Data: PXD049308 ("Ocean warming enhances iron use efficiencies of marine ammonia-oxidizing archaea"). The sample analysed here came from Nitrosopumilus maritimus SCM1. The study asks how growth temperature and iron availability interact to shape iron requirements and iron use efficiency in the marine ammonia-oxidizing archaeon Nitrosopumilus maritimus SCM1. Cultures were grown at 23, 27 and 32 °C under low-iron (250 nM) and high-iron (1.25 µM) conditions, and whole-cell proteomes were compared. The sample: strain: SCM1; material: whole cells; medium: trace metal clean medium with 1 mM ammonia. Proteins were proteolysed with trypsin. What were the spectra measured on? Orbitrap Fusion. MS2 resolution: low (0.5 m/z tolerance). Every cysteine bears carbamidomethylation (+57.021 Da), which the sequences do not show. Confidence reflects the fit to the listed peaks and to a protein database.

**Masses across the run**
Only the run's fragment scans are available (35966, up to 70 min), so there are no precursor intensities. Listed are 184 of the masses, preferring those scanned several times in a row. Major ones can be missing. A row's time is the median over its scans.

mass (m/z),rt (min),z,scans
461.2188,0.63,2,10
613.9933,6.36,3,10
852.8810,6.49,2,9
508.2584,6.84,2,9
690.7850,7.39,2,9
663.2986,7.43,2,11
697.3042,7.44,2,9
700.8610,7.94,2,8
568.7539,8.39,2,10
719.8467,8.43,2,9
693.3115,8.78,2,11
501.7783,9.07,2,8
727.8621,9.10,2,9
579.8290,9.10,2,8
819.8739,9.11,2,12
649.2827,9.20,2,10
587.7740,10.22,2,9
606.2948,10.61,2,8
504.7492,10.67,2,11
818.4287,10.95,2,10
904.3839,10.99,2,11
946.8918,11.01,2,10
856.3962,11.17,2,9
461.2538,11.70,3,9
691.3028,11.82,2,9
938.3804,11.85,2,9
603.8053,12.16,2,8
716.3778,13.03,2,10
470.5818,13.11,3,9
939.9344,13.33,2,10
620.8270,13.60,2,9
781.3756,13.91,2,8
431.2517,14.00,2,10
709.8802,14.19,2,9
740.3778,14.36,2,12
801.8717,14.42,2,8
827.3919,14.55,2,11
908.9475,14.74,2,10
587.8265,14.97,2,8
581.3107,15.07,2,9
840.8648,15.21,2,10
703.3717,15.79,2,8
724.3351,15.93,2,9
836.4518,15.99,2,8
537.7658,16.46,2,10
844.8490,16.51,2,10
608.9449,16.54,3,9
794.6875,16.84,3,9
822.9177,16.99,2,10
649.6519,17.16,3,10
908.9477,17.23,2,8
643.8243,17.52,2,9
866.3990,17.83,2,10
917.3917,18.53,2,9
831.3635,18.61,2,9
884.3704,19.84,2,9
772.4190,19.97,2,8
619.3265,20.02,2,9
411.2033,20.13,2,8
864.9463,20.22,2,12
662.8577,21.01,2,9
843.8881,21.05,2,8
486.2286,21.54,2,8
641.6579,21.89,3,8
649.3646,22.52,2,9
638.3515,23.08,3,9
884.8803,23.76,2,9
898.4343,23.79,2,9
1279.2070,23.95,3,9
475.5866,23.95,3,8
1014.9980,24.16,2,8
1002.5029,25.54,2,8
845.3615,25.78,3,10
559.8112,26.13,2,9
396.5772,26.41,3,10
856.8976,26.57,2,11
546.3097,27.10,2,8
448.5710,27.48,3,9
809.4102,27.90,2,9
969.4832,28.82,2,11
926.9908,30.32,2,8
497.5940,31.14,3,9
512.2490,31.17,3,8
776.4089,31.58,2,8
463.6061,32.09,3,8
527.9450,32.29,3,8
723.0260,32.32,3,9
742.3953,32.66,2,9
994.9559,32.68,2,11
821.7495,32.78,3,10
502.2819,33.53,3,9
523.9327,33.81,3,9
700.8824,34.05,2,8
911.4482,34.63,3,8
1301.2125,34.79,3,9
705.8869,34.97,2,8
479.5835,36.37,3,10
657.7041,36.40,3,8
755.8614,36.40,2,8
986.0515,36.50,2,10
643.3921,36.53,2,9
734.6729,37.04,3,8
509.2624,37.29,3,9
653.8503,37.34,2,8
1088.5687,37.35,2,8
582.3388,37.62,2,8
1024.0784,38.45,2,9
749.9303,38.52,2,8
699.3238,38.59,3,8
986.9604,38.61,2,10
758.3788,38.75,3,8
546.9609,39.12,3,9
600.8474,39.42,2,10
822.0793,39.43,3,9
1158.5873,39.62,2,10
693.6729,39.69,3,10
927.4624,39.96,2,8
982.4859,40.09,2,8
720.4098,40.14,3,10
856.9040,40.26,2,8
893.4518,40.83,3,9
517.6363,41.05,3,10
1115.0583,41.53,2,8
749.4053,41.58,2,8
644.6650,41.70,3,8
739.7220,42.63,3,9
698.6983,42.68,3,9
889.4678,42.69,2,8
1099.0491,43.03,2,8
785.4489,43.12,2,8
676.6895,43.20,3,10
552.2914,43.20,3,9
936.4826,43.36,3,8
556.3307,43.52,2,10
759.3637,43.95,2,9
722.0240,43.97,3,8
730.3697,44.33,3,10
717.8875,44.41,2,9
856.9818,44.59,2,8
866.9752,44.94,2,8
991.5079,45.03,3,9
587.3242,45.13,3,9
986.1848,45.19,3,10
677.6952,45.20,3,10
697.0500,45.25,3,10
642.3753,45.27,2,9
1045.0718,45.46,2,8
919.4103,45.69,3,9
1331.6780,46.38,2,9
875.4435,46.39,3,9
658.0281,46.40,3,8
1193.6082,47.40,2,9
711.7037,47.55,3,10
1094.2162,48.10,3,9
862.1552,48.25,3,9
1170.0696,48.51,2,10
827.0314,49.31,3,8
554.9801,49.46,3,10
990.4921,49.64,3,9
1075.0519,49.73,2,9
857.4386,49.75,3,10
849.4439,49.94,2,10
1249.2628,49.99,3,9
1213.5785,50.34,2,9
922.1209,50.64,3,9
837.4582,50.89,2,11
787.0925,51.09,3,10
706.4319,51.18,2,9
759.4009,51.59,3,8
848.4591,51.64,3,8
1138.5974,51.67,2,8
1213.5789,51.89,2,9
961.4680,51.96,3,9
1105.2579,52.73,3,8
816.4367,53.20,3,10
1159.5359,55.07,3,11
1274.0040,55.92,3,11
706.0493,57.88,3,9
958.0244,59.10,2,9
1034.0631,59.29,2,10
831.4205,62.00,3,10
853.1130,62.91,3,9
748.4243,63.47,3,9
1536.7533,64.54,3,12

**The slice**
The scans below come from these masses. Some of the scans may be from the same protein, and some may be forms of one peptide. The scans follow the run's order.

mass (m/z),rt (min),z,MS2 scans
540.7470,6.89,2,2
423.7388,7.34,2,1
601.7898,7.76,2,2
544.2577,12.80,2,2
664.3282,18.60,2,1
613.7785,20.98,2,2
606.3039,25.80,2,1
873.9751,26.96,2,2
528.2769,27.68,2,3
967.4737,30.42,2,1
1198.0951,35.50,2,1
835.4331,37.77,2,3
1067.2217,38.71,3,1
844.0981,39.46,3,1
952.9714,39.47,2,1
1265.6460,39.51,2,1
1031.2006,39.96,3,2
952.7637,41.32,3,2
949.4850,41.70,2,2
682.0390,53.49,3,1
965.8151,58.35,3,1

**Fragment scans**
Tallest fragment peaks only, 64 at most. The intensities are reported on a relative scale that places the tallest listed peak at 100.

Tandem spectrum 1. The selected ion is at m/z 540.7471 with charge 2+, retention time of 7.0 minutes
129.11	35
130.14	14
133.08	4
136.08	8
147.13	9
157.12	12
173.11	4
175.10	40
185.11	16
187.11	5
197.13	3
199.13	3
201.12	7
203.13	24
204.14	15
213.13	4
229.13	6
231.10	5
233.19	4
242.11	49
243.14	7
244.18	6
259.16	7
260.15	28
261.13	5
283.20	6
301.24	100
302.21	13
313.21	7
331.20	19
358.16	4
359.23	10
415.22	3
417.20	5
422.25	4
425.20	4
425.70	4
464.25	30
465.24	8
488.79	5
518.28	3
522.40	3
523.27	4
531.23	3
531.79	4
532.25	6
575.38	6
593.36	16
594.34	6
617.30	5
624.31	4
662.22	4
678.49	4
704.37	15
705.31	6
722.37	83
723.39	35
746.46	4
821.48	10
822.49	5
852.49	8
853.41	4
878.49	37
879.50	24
Peptide: DSGVEEYPGK [0.99]
Fragment annotation:
y3: 301.24
y6: 722.37
b3-H2O: 242.11
a2: 175.10
y8: 878.49
y6 isotope: 723.39
y1-H2O: 129.11
y4: 464.25
b3: 260.15
y8 isotope: 879.50
b2: 203.13
a4: 331.20
y5: 593.36
b2-H2O: 185.11
y2: 204.14
y6-H2O: 704.37
b4: 359.23
y7: 821.48
y1: 147.13
y4 isotope: 465.24
imm Y: 136.08
y3-H2O: 283.20
y5 isotope: 594.34
y5-H2O: 575.38
y7 isotope: 822.49
y2-NH3: 187.11
b6: 617.30
precursor-H2O++: 531.79

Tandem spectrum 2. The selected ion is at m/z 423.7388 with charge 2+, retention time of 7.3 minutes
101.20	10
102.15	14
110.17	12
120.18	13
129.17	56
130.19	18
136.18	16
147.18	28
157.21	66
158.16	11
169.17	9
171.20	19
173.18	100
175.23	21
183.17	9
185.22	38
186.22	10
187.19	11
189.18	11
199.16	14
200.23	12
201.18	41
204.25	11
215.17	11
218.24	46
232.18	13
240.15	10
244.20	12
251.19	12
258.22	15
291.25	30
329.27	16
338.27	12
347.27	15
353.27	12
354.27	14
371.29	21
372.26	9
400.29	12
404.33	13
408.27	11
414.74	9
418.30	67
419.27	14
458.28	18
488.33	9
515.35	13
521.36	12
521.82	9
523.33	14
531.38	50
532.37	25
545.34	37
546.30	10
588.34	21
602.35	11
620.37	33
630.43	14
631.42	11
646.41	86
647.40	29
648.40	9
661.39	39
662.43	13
Peptide: SLTSSPVR [0.99]
Fragment annotation:
a2: 173.18
y6: 646.41
y1-H2O: 157.21
b2: 201.18
y5: 545.34
y6 isotope: 647.40
y3: 371.29
y1: 175.23
y4 or b5-H2O: 458.28
y3-NH3: 354.27
y3-H2O: 353.27
y5 isotope: 546.30
b2-H2O: 183.17
precursor-H2O++: 414.74

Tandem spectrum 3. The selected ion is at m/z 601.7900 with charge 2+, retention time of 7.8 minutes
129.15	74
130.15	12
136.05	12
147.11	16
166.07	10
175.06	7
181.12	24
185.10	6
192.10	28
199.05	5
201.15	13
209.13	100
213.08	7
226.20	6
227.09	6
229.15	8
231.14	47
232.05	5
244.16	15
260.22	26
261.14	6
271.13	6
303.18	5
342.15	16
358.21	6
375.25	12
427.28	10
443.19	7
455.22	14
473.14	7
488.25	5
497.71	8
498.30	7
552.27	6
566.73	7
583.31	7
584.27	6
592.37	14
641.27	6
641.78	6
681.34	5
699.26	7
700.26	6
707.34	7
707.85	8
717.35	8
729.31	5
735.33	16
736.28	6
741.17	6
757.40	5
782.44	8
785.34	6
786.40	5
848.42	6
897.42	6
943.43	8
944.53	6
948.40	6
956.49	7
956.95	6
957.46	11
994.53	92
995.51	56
Peptide: AHPDTEYEIK [0.99]
Fragment annotation:
b2: 209.13
y8: 994.53
y1-H2O: 129.15
y8 isotope: 995.51
b2-NH3: 192.10
y2: 260.22
a2: 181.12
y1: 147.11
imm Y: 136.05
y8++: 497.71
y6: 782.44
b8: 943.43
y7: 897.42
y4: 552.27
y5: 681.34

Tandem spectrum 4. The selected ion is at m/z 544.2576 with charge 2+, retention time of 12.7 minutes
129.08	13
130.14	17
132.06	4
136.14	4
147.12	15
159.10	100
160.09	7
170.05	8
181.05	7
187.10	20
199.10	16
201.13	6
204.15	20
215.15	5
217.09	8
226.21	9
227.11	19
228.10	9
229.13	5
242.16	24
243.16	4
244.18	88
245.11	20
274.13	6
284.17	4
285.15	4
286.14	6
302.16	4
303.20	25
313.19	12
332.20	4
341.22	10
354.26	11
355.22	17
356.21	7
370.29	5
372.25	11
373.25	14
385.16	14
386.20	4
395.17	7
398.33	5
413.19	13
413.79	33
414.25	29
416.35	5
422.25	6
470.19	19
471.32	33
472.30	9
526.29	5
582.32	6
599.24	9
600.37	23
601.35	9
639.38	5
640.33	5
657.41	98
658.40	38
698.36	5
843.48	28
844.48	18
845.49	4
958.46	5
Peptide: EDWGEVQPK [0.99]
Fragment annotation:
imm W: 159.10
y6: 657.41
y2: 244.18
y6 isotope: 658.40
y4: 471.32
y7: 843.48
y5: 600.37
b2: 245.11
b2-H2O: 227.11
b4-H2O: 470.19
y7 isotope: 844.48
y1-NH3: 130.14
y3-NH3: 355.22
y1: 147.12
b3-H2O: 413.19
y1-H2O: 129.08
y3: 372.25
y3-H2O: 354.26
y5 isotope: 601.35
b5-H2O: 599.24
y2-H2O: 226.21
y4 isotope: 472.30
a2: 217.09
y5-H2O: 582.32
y7++: 422.25
y6-NH3: 640.33
b6-H2O: 698.36
y6-H2O: 639.38
y8: 958.46

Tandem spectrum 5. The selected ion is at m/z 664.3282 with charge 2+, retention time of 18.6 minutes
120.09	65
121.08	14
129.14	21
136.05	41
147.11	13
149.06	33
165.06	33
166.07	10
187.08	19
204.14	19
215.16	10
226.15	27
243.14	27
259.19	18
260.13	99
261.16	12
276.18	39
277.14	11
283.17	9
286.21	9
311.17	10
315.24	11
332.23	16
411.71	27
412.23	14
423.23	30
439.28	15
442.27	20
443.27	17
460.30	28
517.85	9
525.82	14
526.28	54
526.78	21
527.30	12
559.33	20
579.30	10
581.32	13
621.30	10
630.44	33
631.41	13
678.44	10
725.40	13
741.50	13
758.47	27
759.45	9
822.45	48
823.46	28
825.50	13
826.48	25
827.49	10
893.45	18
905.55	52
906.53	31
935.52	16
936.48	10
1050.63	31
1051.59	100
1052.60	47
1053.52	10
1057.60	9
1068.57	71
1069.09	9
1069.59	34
Peptide: MQYFQAVQQGK [0.99]
Fragment annotation:
y9-NH3: 1051.59
b2: 260.13
y9: 1068.57
imm F: 120.09
y8: 905.55
y9-NH3 isotope: 1052.60
imm Y: 136.05
y6: 630.44
y8 isotope: 906.53
b3: 423.23
y4: 460.30
y7: 758.47
b2-NH3: 243.14
y1-H2O: 129.14
y5: 559.33
y4-H2O: 442.27
y2: 204.14
y3: 332.23
y6 isotope: 631.41
y1: 147.11
y3-NH3: 315.24
y7 isotope: 759.45

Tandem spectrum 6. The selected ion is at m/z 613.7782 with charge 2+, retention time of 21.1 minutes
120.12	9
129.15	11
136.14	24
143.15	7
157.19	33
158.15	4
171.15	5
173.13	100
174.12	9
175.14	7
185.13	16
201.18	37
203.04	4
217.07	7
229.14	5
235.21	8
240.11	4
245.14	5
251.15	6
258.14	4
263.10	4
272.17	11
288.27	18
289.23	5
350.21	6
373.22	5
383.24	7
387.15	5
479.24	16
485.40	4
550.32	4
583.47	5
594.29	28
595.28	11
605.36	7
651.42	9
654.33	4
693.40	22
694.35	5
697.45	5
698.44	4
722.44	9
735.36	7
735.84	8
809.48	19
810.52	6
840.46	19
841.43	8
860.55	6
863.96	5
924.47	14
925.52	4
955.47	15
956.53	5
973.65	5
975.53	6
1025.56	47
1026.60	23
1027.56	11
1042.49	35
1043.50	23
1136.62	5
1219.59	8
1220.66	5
Peptide: ALSDFVDSGCR [0.99]
Fragment annotation:
y9: 1042.49
a2 or y1-H2O: 157.19
y5: 594.29
y9 isotope: 1043.50
y6: 693.40
y7: 840.46
y4: 479.24
b2: 185.13
y8: 955.47
y5 isotope: 595.28
b3: 272.17
imm F: 120.12
y7 isotope: 841.43
y1: 175.14
y8 isotope: 956.53
y6 isotope: 694.35
b4: 387.15

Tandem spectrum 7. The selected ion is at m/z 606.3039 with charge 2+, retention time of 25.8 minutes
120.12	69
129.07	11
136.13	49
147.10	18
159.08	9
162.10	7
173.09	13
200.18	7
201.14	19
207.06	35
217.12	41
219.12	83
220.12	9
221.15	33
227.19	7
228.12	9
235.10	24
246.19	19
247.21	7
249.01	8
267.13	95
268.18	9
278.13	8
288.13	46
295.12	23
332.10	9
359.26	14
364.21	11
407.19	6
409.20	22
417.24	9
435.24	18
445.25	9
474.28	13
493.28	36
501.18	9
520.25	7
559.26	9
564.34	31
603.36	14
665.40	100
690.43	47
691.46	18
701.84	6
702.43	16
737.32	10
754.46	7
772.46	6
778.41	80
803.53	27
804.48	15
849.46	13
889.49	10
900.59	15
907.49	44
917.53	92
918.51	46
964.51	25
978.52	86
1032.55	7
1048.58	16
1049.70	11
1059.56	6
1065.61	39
Peptide: YMNLSEDIVK [0.99]
Fragment annotation:
a2: 267.13
y8: 917.53
y6: 690.43
y8 isotope: 918.51
b9: 1065.61
y7: 803.53
b2: 295.12
b3: 409.20
y2: 246.19
y6 isotope: 691.46
y1: 147.10
y9: 1048.58
y7 isotope: 804.48
y5: 603.36
y3: 359.26
y4: 474.28
y1-H2O: 129.07
y9 isotope: 1049.70
y2-H2O: 228.12
b2-NH3: 278.13

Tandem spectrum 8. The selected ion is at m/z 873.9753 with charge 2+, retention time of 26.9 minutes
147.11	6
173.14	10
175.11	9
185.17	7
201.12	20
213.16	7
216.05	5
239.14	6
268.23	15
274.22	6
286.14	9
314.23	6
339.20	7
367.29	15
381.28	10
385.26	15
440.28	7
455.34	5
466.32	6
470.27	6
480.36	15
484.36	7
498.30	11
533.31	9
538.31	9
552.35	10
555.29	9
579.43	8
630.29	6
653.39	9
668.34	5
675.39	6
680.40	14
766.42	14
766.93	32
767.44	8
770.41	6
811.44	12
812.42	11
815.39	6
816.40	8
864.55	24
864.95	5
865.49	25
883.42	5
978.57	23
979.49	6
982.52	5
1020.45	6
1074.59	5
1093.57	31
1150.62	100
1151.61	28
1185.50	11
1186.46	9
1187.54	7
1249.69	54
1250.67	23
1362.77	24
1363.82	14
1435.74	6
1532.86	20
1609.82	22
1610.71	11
Peptide: LATVLVGDNPASATYVR [0.99]
Fragment annotation:
y11: 1150.62
y12: 1249.69
y10: 1093.57
y11 isotope: 1151.61
y13: 1362.77
y8: 864.55
y12 isotope: 1250.67
y9: 978.57
b3-H2O: 268.23
b5-H2O: 480.36
b4: 385.26
b4-H2O: 367.29
y13 isotope: 1363.82
b5: 498.30
y1: 175.11
b3: 286.14
y4: 538.31
b6-H2O: 579.43
y7: 767.44
b2: 185.17
y2: 274.22
a5: 470.27
y9 isotope: 979.49
precursor-H2O++: 864.95
b9: 883.42

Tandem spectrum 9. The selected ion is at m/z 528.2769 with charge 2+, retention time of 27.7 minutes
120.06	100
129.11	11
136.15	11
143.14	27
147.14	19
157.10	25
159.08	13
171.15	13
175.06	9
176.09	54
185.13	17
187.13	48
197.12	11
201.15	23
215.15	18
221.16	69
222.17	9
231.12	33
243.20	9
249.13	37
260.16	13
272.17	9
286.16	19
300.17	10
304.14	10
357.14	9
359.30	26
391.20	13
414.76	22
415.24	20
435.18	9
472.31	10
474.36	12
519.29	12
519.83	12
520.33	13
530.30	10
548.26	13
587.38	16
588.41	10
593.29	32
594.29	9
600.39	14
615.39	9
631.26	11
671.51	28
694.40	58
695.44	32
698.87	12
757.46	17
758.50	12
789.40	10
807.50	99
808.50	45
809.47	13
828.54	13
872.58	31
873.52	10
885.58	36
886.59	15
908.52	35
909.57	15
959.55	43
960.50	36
Peptide: FTLTSDMIK [0.99]
Fragment annotation:
y7: 807.50
a2: 221.16
y6: 694.40
y7 isotope: 808.50
b2: 249.13
y8: 908.52
b2-H2O: 231.12
y5: 593.29
y6 isotope: 695.44
y1: 147.14
y2: 260.16
y3: 391.20
precursor-H2O++: 519.29
y1-H2O: 129.11
y5 isotope: 594.29
y2-NH3: 243.20

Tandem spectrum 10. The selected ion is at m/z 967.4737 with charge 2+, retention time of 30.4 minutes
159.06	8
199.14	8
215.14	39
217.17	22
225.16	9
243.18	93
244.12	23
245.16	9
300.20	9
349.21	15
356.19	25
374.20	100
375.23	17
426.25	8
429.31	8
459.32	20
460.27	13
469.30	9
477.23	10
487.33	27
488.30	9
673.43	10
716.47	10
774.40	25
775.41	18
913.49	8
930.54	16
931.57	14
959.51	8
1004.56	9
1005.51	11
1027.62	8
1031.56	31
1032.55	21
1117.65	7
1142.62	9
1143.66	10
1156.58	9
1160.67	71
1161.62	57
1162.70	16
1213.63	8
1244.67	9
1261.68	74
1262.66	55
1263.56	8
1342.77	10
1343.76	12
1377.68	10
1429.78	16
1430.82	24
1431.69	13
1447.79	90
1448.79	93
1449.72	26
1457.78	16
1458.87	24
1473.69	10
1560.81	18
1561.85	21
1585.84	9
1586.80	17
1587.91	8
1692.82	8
Peptide: EIMIWTETRPTVQNES [0.99]
Fragment annotation:
b3: 374.20
y12 isotope: 1448.79
b2: 243.18
y12: 1447.79
y11: 1261.68
y10 or b9: 1160.67
y11 isotope: 1262.66
a2: 215.14
y9: 1031.56
b4: 487.33
b3-H2O: 356.19
y7 or b6: 774.40
y2-H2O: 217.17
y13 isotope: 1561.85
y9 isotope: 1032.55
a4: 459.32
y13: 1560.81
b3 isotope: 375.23
a12 or y12-H2O: 1429.78
b12: 1457.78
y8: 930.54
y3: 349.21
b5: 673.43
y4: 477.23
b9-NH3 or y10-NH3: 1143.66
y11-NH3: 1244.67
b2-H2O: 225.16
b4-H2O: 469.30
b4 isotope: 488.30
b13: 1585.84
b8: 1004.56
b9-H2O or y10-H2O: 1142.62
imm W: 159.06
y8-NH3: 913.49

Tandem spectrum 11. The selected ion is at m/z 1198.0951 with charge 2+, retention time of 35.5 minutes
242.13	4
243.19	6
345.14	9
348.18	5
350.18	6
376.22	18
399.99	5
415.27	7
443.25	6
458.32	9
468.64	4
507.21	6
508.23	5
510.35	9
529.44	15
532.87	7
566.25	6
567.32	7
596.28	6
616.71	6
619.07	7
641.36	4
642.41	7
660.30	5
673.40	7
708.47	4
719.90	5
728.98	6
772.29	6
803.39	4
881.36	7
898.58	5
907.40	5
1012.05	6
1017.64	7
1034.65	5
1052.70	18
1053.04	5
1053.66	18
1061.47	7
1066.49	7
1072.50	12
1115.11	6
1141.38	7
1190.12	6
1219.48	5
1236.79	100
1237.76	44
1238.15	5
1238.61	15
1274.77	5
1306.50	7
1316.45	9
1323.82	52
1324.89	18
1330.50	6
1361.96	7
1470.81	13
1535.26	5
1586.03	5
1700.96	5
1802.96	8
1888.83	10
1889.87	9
Peptide: YTELSTDDFSPSPGQGAIAIVAR [0.99]
Fragment annotation:
y13: 1236.79
y14: 1323.82
y13 isotope: 1237.76
y11: 1052.70
y14 isotope: 1324.89
b3-H2O: 376.22
y5: 529.44
y15: 1470.81
b9: 1072.50
y19: 1888.83
y19 isotope: 1889.87
y3: 345.14
y4: 458.32
b10-H2O: 1141.38
y13++: 619.07
y6: 642.41
a5: 566.25
b4: 507.21
b8-H2O: 907.40
y9: 898.58
y17: 1700.96
y11-H2O: 1034.65
y16: 1586.03

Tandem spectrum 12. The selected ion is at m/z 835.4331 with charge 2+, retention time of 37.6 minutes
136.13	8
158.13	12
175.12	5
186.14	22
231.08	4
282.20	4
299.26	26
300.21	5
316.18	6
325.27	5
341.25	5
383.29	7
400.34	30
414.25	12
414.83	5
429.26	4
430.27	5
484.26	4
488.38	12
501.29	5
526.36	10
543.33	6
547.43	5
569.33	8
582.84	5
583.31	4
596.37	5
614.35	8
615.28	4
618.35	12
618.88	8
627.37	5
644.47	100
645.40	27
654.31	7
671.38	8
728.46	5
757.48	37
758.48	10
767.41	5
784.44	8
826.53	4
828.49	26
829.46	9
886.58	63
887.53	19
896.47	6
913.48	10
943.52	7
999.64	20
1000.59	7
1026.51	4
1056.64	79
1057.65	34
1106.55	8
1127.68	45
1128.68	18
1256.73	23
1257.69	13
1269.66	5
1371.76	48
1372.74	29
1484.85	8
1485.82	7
Peptide: NALDEAGIEIPFPQR [0.99]
Fragment annotation:
y5: 644.47
y9: 1056.64
y7: 886.58
y12: 1371.76
y10: 1127.68
y6: 757.48
y9 isotope: 1057.65
y3: 400.34
y12 isotope: 1372.74
y5 isotope: 645.40
b3: 299.26
y11: 1256.73
b2: 186.14
y8: 999.64
y7 isotope: 887.53
y10 isotope: 1128.68
y11 isotope: 1257.69
b4: 414.25
a2 or y1-NH3: 158.13
b5-NH3: 526.36
y6 isotope: 758.48
b9: 913.48
b11-NH3: 1106.55
b8: 784.44
b7: 671.38
b6: 614.35
y13: 1484.85
y8 isotope: 1000.59
y3-NH3: 383.29
y13 isotope: 1485.82
b7-NH3: 654.31
b9-NH3: 896.47
b5: 543.33
b8-NH3: 767.41
y4: 547.43
y1: 175.12
y5-NH3: 627.37
b6-H2O: 596.37
precursor-H2O++: 826.53
b3-NH3: 282.20
b10: 1026.51

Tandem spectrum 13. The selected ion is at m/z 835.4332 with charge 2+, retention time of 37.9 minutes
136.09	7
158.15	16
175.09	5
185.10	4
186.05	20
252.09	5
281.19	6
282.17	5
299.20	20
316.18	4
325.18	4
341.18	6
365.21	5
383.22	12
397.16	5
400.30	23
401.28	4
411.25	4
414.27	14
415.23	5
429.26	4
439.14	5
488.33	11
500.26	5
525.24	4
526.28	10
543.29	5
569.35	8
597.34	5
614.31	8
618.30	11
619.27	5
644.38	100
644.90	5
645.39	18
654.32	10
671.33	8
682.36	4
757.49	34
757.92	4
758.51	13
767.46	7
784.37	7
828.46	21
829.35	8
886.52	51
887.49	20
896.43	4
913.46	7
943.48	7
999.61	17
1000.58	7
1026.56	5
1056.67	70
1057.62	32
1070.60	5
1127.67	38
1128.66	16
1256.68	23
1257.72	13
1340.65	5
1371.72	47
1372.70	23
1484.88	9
Same precursor as scan 12 and at about the same time. Shared peaks include scan 12's y6, y7, y8, y9, y10, y11, y12 and y13.
Peptide: NALDEAGIEIPFPQR [0.99]
Fragment annotation:
y5: 644.38
y9: 1056.67
y7: 886.52
y12: 1371.72
y10: 1127.67
y6: 757.49
y9 isotope: 1057.62
y12 isotope: 1372.70
y11: 1256.68
y3: 400.30
y7 isotope: 887.49
b3: 299.20
b2: 186.05
y8: 999.61
y10 isotope: 1128.66
a2 or y1-NH3: 158.15
b4: 414.27
y11 isotope: 1257.72
y3-NH3: 383.22
b7-NH3: 654.32
b5-NH3: 526.28
y13: 1484.88
b7: 671.33
b6: 614.31
b9: 913.46
b8: 784.37
y8 isotope: 1000.58
b8-NH3: 767.46
b3-H2O: 281.19
b6-NH3: 597.34
b5: 543.29
b4 isotope: 415.23
y1: 175.09
y8++: 500.26
b4-NH3: 397.16
b10: 1026.56
y3 isotope: 401.28
b5-H2O: 525.24
b9-NH3: 896.43

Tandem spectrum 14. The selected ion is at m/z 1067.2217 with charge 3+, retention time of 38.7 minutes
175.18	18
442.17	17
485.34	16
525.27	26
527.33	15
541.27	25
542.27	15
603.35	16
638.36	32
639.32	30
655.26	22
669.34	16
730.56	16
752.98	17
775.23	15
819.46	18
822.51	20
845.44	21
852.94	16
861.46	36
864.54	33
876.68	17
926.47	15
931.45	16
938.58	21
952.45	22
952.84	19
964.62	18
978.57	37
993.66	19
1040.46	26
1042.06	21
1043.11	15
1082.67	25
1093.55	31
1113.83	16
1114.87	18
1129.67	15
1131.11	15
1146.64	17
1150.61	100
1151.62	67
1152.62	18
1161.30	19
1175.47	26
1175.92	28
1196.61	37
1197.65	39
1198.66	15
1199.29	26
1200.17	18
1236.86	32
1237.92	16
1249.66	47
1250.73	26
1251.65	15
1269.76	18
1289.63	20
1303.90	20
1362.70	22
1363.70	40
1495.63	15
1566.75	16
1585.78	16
Relative to scan 8, this peptide measures about 1452.71 Da heavier. Shared peaks include that scan's y1, y8, y9, y10, y11, y12 and y13.
Peptide: AVEELKNQGINPCLATVLVGDNPASATYVR [0.90]
Fragment annotation:
y11: 1150.61
y11 isotope: 1151.62
y12: 1249.66
y9: 978.57
b11: 1196.61
y8: 864.54
y10: 1093.55
y12 isotope: 1250.73
b10: 1082.67
b9-NH3: 952.45
y13: 1362.70
y19-H2O++: 993.66
b15++: 819.46
y1: 175.18
b9++: 485.34
b14: 1566.75

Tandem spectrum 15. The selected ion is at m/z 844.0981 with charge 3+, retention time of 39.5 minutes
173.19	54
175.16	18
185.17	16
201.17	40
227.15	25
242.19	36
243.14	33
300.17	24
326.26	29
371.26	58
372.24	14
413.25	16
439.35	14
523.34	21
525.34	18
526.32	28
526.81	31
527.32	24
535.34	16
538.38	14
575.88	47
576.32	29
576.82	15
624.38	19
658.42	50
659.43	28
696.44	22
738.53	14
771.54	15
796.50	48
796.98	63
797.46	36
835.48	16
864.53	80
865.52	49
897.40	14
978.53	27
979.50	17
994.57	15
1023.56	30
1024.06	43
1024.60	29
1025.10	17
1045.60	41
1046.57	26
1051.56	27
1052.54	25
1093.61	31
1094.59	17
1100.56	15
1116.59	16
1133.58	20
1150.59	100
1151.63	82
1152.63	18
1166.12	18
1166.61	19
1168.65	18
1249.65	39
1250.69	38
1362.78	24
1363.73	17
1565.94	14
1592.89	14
Compared with scan 14, this peptide measures about 669.37 Da lighter. Recurring here: that scan's y1, y8, y9, y10, y11 and y12. Shifted by that mass: scan 14's b10 to 413.25 (b4 here), b14 to 897.40 (b8 here).
Peptide: NQGINPCLATVLVGDNPASATYVR [0.99]
Fragment annotation:
y11: 1150.59
y11 isotope: 1151.63
y8: 864.53
y8 isotope: 865.52
y11++: 575.88
y12: 1249.65
y12 isotope: 1250.69
y10: 1093.61
y9: 978.53
b10-H2O: 1051.56
y13 or b13-H2O: 1362.78
b3: 300.17
y6: 696.44
y11-NH3: 1133.58
b6: 624.38
b11: 1168.65
y1: 175.16
y10 isotope: 1094.59
y9 isotope: 979.50
b4: 413.25
b10++: 535.34
y4: 538.38
b8: 897.40

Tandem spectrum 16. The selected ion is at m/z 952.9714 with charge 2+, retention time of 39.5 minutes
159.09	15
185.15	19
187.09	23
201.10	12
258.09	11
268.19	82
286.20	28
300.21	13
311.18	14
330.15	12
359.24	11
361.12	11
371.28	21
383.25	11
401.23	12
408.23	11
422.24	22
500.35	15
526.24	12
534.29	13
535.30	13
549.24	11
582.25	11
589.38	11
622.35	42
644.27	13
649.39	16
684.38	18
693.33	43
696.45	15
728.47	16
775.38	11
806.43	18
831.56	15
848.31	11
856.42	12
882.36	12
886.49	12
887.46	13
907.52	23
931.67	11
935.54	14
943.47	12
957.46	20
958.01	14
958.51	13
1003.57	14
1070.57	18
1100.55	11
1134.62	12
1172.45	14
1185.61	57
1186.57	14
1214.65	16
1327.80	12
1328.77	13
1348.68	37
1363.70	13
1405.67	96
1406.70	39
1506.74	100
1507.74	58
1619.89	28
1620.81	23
Peptide: VSVITGYDYTLASLCDK [0.99]
Fragment annotation:
y13: 1506.74
y12: 1405.67
b3-H2O: 268.19
y13 isotope: 1507.74
y10: 1185.61
y6: 693.33
y5: 622.35
y12 isotope: 1406.70
y11: 1348.68
b3: 286.20
y14: 1619.89
b2: 187.09
y8: 907.52
y14 isotope: 1620.81
y3: 422.24
a4: 371.28
y7: 806.43
y9: 1070.57
a2: 159.09
b5: 500.35
y10 isotope: 1186.57
y4: 535.30
a3: 258.09

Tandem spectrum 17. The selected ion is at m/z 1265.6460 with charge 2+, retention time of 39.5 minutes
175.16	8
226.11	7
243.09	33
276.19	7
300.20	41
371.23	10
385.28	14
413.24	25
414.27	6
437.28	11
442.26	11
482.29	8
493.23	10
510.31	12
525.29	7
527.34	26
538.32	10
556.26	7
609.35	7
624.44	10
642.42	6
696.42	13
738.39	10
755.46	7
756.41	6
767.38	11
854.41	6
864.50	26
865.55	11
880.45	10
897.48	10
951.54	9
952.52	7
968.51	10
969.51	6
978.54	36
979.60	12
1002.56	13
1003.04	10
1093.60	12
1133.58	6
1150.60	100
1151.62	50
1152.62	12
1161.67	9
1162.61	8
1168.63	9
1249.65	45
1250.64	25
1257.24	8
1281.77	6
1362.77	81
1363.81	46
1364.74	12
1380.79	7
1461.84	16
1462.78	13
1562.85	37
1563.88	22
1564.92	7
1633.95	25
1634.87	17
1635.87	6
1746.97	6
Same neutral mass as scan 15, in a different charge state and at about the same time. Shared peaks include that scan's y1, y4, y6, y8, y9, y10, y11 and y12.
Peptide: NQGINPCLATVLVGDNPASATYVR [0.99]
Fragment annotation:
y11: 1150.60
y13: 1362.77
y11 isotope: 1151.62
y13 isotope: 1363.81
y12: 1249.65
b3: 300.20
y15: 1562.85
y9: 978.54
b2: 243.09
b5: 527.34
y8: 864.50
y12 isotope: 1250.64
b4: 413.24
y16: 1633.95
y15 isotope: 1563.88
y16 isotope: 1634.87
y14: 1461.84
a4: 385.28
y14 isotope: 1462.78
y19++: 1002.56
y6: 696.42
y9 isotope: 979.60
b5-NH3: 510.31
y10: 1093.60
b7-NH3 or y7: 767.38
y8 isotope: 865.55
y3: 437.28
b8-NH3: 880.45
y4: 538.32
b8: 897.48
b6: 624.44
b9: 968.51
b9-NH3: 951.54
b11: 1168.63
y1: 175.16
y5: 609.35
b13: 1380.79
b2-NH3: 226.11
b9-NH3 isotope: 952.52
y11-NH3: 1133.58
b4 isotope: 414.27
b9 isotope: 969.51
b12: 1281.77

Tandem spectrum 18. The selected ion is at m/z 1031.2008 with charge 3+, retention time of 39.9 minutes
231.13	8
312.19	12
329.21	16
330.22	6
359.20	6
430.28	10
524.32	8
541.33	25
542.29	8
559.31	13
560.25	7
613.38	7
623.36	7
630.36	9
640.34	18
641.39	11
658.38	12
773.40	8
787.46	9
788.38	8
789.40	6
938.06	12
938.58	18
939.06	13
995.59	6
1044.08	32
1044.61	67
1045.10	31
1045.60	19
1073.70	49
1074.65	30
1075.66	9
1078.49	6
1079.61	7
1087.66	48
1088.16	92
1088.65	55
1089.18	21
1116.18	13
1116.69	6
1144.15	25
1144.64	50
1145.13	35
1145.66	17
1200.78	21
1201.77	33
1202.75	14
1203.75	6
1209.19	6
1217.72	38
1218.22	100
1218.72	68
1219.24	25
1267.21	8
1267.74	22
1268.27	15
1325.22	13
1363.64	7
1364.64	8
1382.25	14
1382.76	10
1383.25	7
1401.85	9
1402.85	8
Peptide: ETVNDVFISPDGSTLDSIKPGSVIGTSSLR [0.90]
Fragment annotation:
y11: 1073.70
b11 or y24++: 1217.72
y12: 1201.77
y21++: 1044.08
y11 isotope: 1074.65
b5-H2O: 541.33
y23++: 1144.15
b6-H2O: 640.34
y12 isotope: 1202.75
b5: 559.31
y19++: 938.06
b6: 658.38
b3-H2O: 312.19
y14: 1401.85
a6: 630.36
b7-H2O: 787.46
b5-H2O isotope: 542.29
y25++: 1267.21
b2: 231.13
y20++: 995.59

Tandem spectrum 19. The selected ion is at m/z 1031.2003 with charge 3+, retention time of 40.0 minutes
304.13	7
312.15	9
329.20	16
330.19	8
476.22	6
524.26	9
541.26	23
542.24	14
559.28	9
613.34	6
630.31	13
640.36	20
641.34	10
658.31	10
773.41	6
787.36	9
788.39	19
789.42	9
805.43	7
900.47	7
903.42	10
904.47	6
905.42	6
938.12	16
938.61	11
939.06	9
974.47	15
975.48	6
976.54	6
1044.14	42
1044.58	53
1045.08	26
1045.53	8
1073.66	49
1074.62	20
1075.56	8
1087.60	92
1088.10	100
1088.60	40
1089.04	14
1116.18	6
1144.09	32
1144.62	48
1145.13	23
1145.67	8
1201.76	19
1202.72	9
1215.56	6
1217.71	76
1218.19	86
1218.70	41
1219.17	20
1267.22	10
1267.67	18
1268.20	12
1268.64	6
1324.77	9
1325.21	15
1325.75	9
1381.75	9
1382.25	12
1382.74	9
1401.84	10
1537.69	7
Same precursor as scan 18 and at about the same time. Shared peaks include that scan's b6, y11, y12, y14, y19++, y21++, y23++ and y25++.
Peptide: ETVNDVFISPDGSTLDSIKPGSVIGTSSLR [0.90]
Fragment annotation:
b11 or y24++: 1217.71
y11: 1073.66
y21++: 1044.14
y23++: 1144.09
b5-H2O: 541.26
y11 isotope: 1074.62
b6-H2O: 640.36
b15++ or b7-NH3: 788.39
y12: 1201.76
y25++: 1267.67
y19++: 938.12
a6: 630.31
y14: 1401.84
b6: 658.31
b3-H2O: 312.15
b5: 559.28
y12 isotope: 1202.72
y27++: 1381.75
b7-H2O: 787.36
y26++: 1324.77
b7: 805.43

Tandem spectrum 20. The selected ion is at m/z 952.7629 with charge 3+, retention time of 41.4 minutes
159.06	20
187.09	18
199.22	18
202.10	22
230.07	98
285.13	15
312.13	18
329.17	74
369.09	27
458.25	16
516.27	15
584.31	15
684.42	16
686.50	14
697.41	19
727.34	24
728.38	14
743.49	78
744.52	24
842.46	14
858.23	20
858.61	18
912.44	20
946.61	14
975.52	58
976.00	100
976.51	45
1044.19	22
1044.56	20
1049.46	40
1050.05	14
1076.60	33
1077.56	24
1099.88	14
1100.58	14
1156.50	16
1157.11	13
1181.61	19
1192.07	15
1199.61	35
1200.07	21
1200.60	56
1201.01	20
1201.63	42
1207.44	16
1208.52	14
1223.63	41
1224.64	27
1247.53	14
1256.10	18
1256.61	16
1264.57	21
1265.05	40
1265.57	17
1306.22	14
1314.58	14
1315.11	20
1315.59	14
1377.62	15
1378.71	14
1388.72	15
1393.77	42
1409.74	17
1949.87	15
Peptide: NDVESNTFPAEENWFSMDPEELKK [0.99]
Fragment annotation:
b2: 230.07
y6: 743.49
b3: 329.17
y16++: 975.52
y10: 1223.63
y21++: 1265.05
y17++: 1049.46
y20++: 1199.61
y9: 1076.60
y10 isotope: 1224.64
y6 isotope: 744.52
y9 isotope: 1077.56
a2: 202.10
imm W: 159.06
y7: 858.61
b3-NH3: 312.13
y11: 1409.74
y19++: 1156.50
b4: 458.25
y16: 1949.87
y18++: 1099.88
y22++: 1314.58

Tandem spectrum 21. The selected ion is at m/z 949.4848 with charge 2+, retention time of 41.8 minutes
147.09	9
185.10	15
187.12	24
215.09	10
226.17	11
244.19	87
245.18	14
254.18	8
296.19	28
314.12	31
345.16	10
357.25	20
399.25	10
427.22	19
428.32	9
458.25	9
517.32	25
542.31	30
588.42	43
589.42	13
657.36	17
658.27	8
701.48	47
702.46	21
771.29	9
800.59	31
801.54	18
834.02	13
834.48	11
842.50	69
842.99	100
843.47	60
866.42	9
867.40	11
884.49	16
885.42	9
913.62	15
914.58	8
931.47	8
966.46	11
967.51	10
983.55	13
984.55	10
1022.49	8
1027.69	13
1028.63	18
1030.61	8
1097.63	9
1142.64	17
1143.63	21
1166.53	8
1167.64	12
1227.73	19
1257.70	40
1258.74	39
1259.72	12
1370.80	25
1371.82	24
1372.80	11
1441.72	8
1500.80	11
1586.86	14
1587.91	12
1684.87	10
Peptide: DVPSELDDNLVLACIPK [0.99]
Fragment annotation:
y2: 244.19
y15++: 842.50
y6: 701.48
y5: 588.42
y11: 1257.70
y11 isotope: 1258.74
y7: 800.59
y4: 517.32
y12: 1370.80
y12 isotope: 1371.82
a2: 187.12
y6 isotope: 702.46
y3: 357.25
y7 isotope: 801.54
y10: 1142.64
y8: 913.62
y14: 1586.86
y9: 1027.69
y5 isotope: 589.42
y14 isotope: 1587.91
y2-H2O: 226.17
b2: 215.09
b4: 399.25
y1: 147.09
y8 isotope: 914.58

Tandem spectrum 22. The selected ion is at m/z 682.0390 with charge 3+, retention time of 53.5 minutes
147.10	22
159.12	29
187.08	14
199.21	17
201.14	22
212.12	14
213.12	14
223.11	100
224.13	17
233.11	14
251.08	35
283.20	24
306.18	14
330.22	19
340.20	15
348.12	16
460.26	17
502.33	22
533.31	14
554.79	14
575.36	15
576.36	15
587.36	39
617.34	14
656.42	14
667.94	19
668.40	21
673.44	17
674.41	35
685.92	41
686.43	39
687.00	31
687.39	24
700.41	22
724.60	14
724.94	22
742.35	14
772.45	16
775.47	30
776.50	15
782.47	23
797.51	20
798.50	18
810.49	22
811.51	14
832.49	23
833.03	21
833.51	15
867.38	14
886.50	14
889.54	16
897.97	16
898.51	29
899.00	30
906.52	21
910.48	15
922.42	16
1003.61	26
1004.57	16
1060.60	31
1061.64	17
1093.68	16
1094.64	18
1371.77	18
Peptide: ASFATPVPGGVGPMTVAMLLK [0.99]
Fragment annotation:
y14++ or b15++: 685.92
y6 or b7: 674.41
y10: 1060.60
y7: 775.47
b2: 159.12
y9: 1003.61
b9-H2O: 810.49
y1: 147.10
y9++: 502.33
y8: 906.52
y10 isotope: 1061.64
b5-H2O: 460.26
y9 isotope: 1004.57
y8-NH3: 889.54
y7 isotope: 776.50
y5: 575.36
b9-H2O isotope: 811.51
b3: 306.18
y6-H2O or b7-H2O: 656.42

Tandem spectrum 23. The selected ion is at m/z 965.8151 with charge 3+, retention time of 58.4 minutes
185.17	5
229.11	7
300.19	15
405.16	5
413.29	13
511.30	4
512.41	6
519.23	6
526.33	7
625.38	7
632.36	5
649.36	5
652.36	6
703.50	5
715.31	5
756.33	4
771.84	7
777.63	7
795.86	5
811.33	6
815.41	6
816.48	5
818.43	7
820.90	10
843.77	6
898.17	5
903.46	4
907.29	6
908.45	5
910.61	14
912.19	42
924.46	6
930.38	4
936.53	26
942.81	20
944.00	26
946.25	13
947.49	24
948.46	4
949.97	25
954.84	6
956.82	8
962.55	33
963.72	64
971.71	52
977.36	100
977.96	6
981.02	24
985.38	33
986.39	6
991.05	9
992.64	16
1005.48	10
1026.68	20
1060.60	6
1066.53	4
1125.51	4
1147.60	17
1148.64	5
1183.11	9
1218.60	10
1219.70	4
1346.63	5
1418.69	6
Peptide: NNALLVADLPFMSYQASIEDAINNSGK [0.99]
Fragment annotation:
y9: 947.49
y11: 1147.60
b3: 300.19
b4: 413.29
y12: 1218.60
y8: 818.43
b2: 229.11
b6: 625.38
b5: 526.33
b9: 924.46
y10: 1060.60
b8: 811.33
y5: 519.23
y6: 632.36
y7: 703.50
y4: 405.16
y11 isotope: 1148.64
y9-NH3: 930.38
y12 isotope: 1219.70
y9 isotope: 948.46

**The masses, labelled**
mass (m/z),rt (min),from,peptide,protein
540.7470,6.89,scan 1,DSGVEEYPGK,Uncharacterized protein (A9A2S3)
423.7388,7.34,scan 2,SLTSSPVR,MscS Mechanosensitive ion channel (A9A2F6)
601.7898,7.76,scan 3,AHPDTEYEIK,hemC
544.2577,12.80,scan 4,EDWGEVQPK,MscS Mechanosensitive ion channel (A9A2F6)
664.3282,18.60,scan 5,MQYFQAVQQGK,Uncharacterized protein (A9A2S3)
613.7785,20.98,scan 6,ALSDFVDSGCR,hemC
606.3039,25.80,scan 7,YMNLSEDIVK,panB
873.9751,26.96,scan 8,LATVLVGDNPASATYVR,folD
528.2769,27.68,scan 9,FTLTSDMIK,folD
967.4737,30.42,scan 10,EIMIWTETRPTVQNES,Uncharacterized protein (A9A2S3)
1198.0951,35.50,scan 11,YTELSTDDFSPSPGQGAIAIVAR,hemC
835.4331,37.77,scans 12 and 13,NALDEAGIEIPFPQR,MscS Mechanosensitive ion channel (A9A2F6)
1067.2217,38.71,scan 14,AVEELKNQGINPCLATVLVGDNPASATYVR,folD
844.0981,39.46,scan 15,NQGINPCLATVLVGDNPASATYVR,folD
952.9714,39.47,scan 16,VSVITGYDYTLASLCDK,panB
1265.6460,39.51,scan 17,NQGINPCLATVLVGDNPASATYVR,folD
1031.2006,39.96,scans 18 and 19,ETVNDVFISPDGSTLDSIKPGSVIGTSSLR,hemC
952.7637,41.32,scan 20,NDVESNTFPAEENWFSMDPEELKK,panB
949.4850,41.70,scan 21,DVPSELDDNLVLACIPK,hemC
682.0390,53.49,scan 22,ASFATPVPGGVGPMTVAMLLK,folD
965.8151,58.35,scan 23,NNALLVADLPFMSYQASIEDAINNSGK,panB

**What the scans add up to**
- Scans 1, 5 and 10: 3 peptides of Uncharacterized protein (Nmar_1704, A9A2S3). These scans cover residues 1-11 and 91-116 of its 116 residues.
- Scans 2, 4, 12 and 13: 3 peptides of MscS Mechanosensitive ion channel (Nmar_0971, A9A2F6). These scans cover residues 168-175, 236-244 and 251-265 of its 272 residues.
- Scans 3, 6, 11, 18, 19 and 21: 5 peptides of Probable porphobilinogen deaminase (hemC, A9A1A1). These scans cover residues 27-36, 80-96, 98-127, 179-201 and 228-238 of its 311 residues.
- Scans 7, 16, 20 and 23: 4 peptides of 3-methyl-2-oxobutanoate hydroxymethyltransferase (panB, A9A2T9). These scans cover residues 18-34, 76-102, 233-242 and 249-272 of its 279 residues.
- Scans 8, 9, 14, 15, 17 and 22: 5 peptides of Bifunctional protein FolD (folD, A9A4N5). These scans cover residues 22-51, 215-223 and 253-273 of its 287 residues.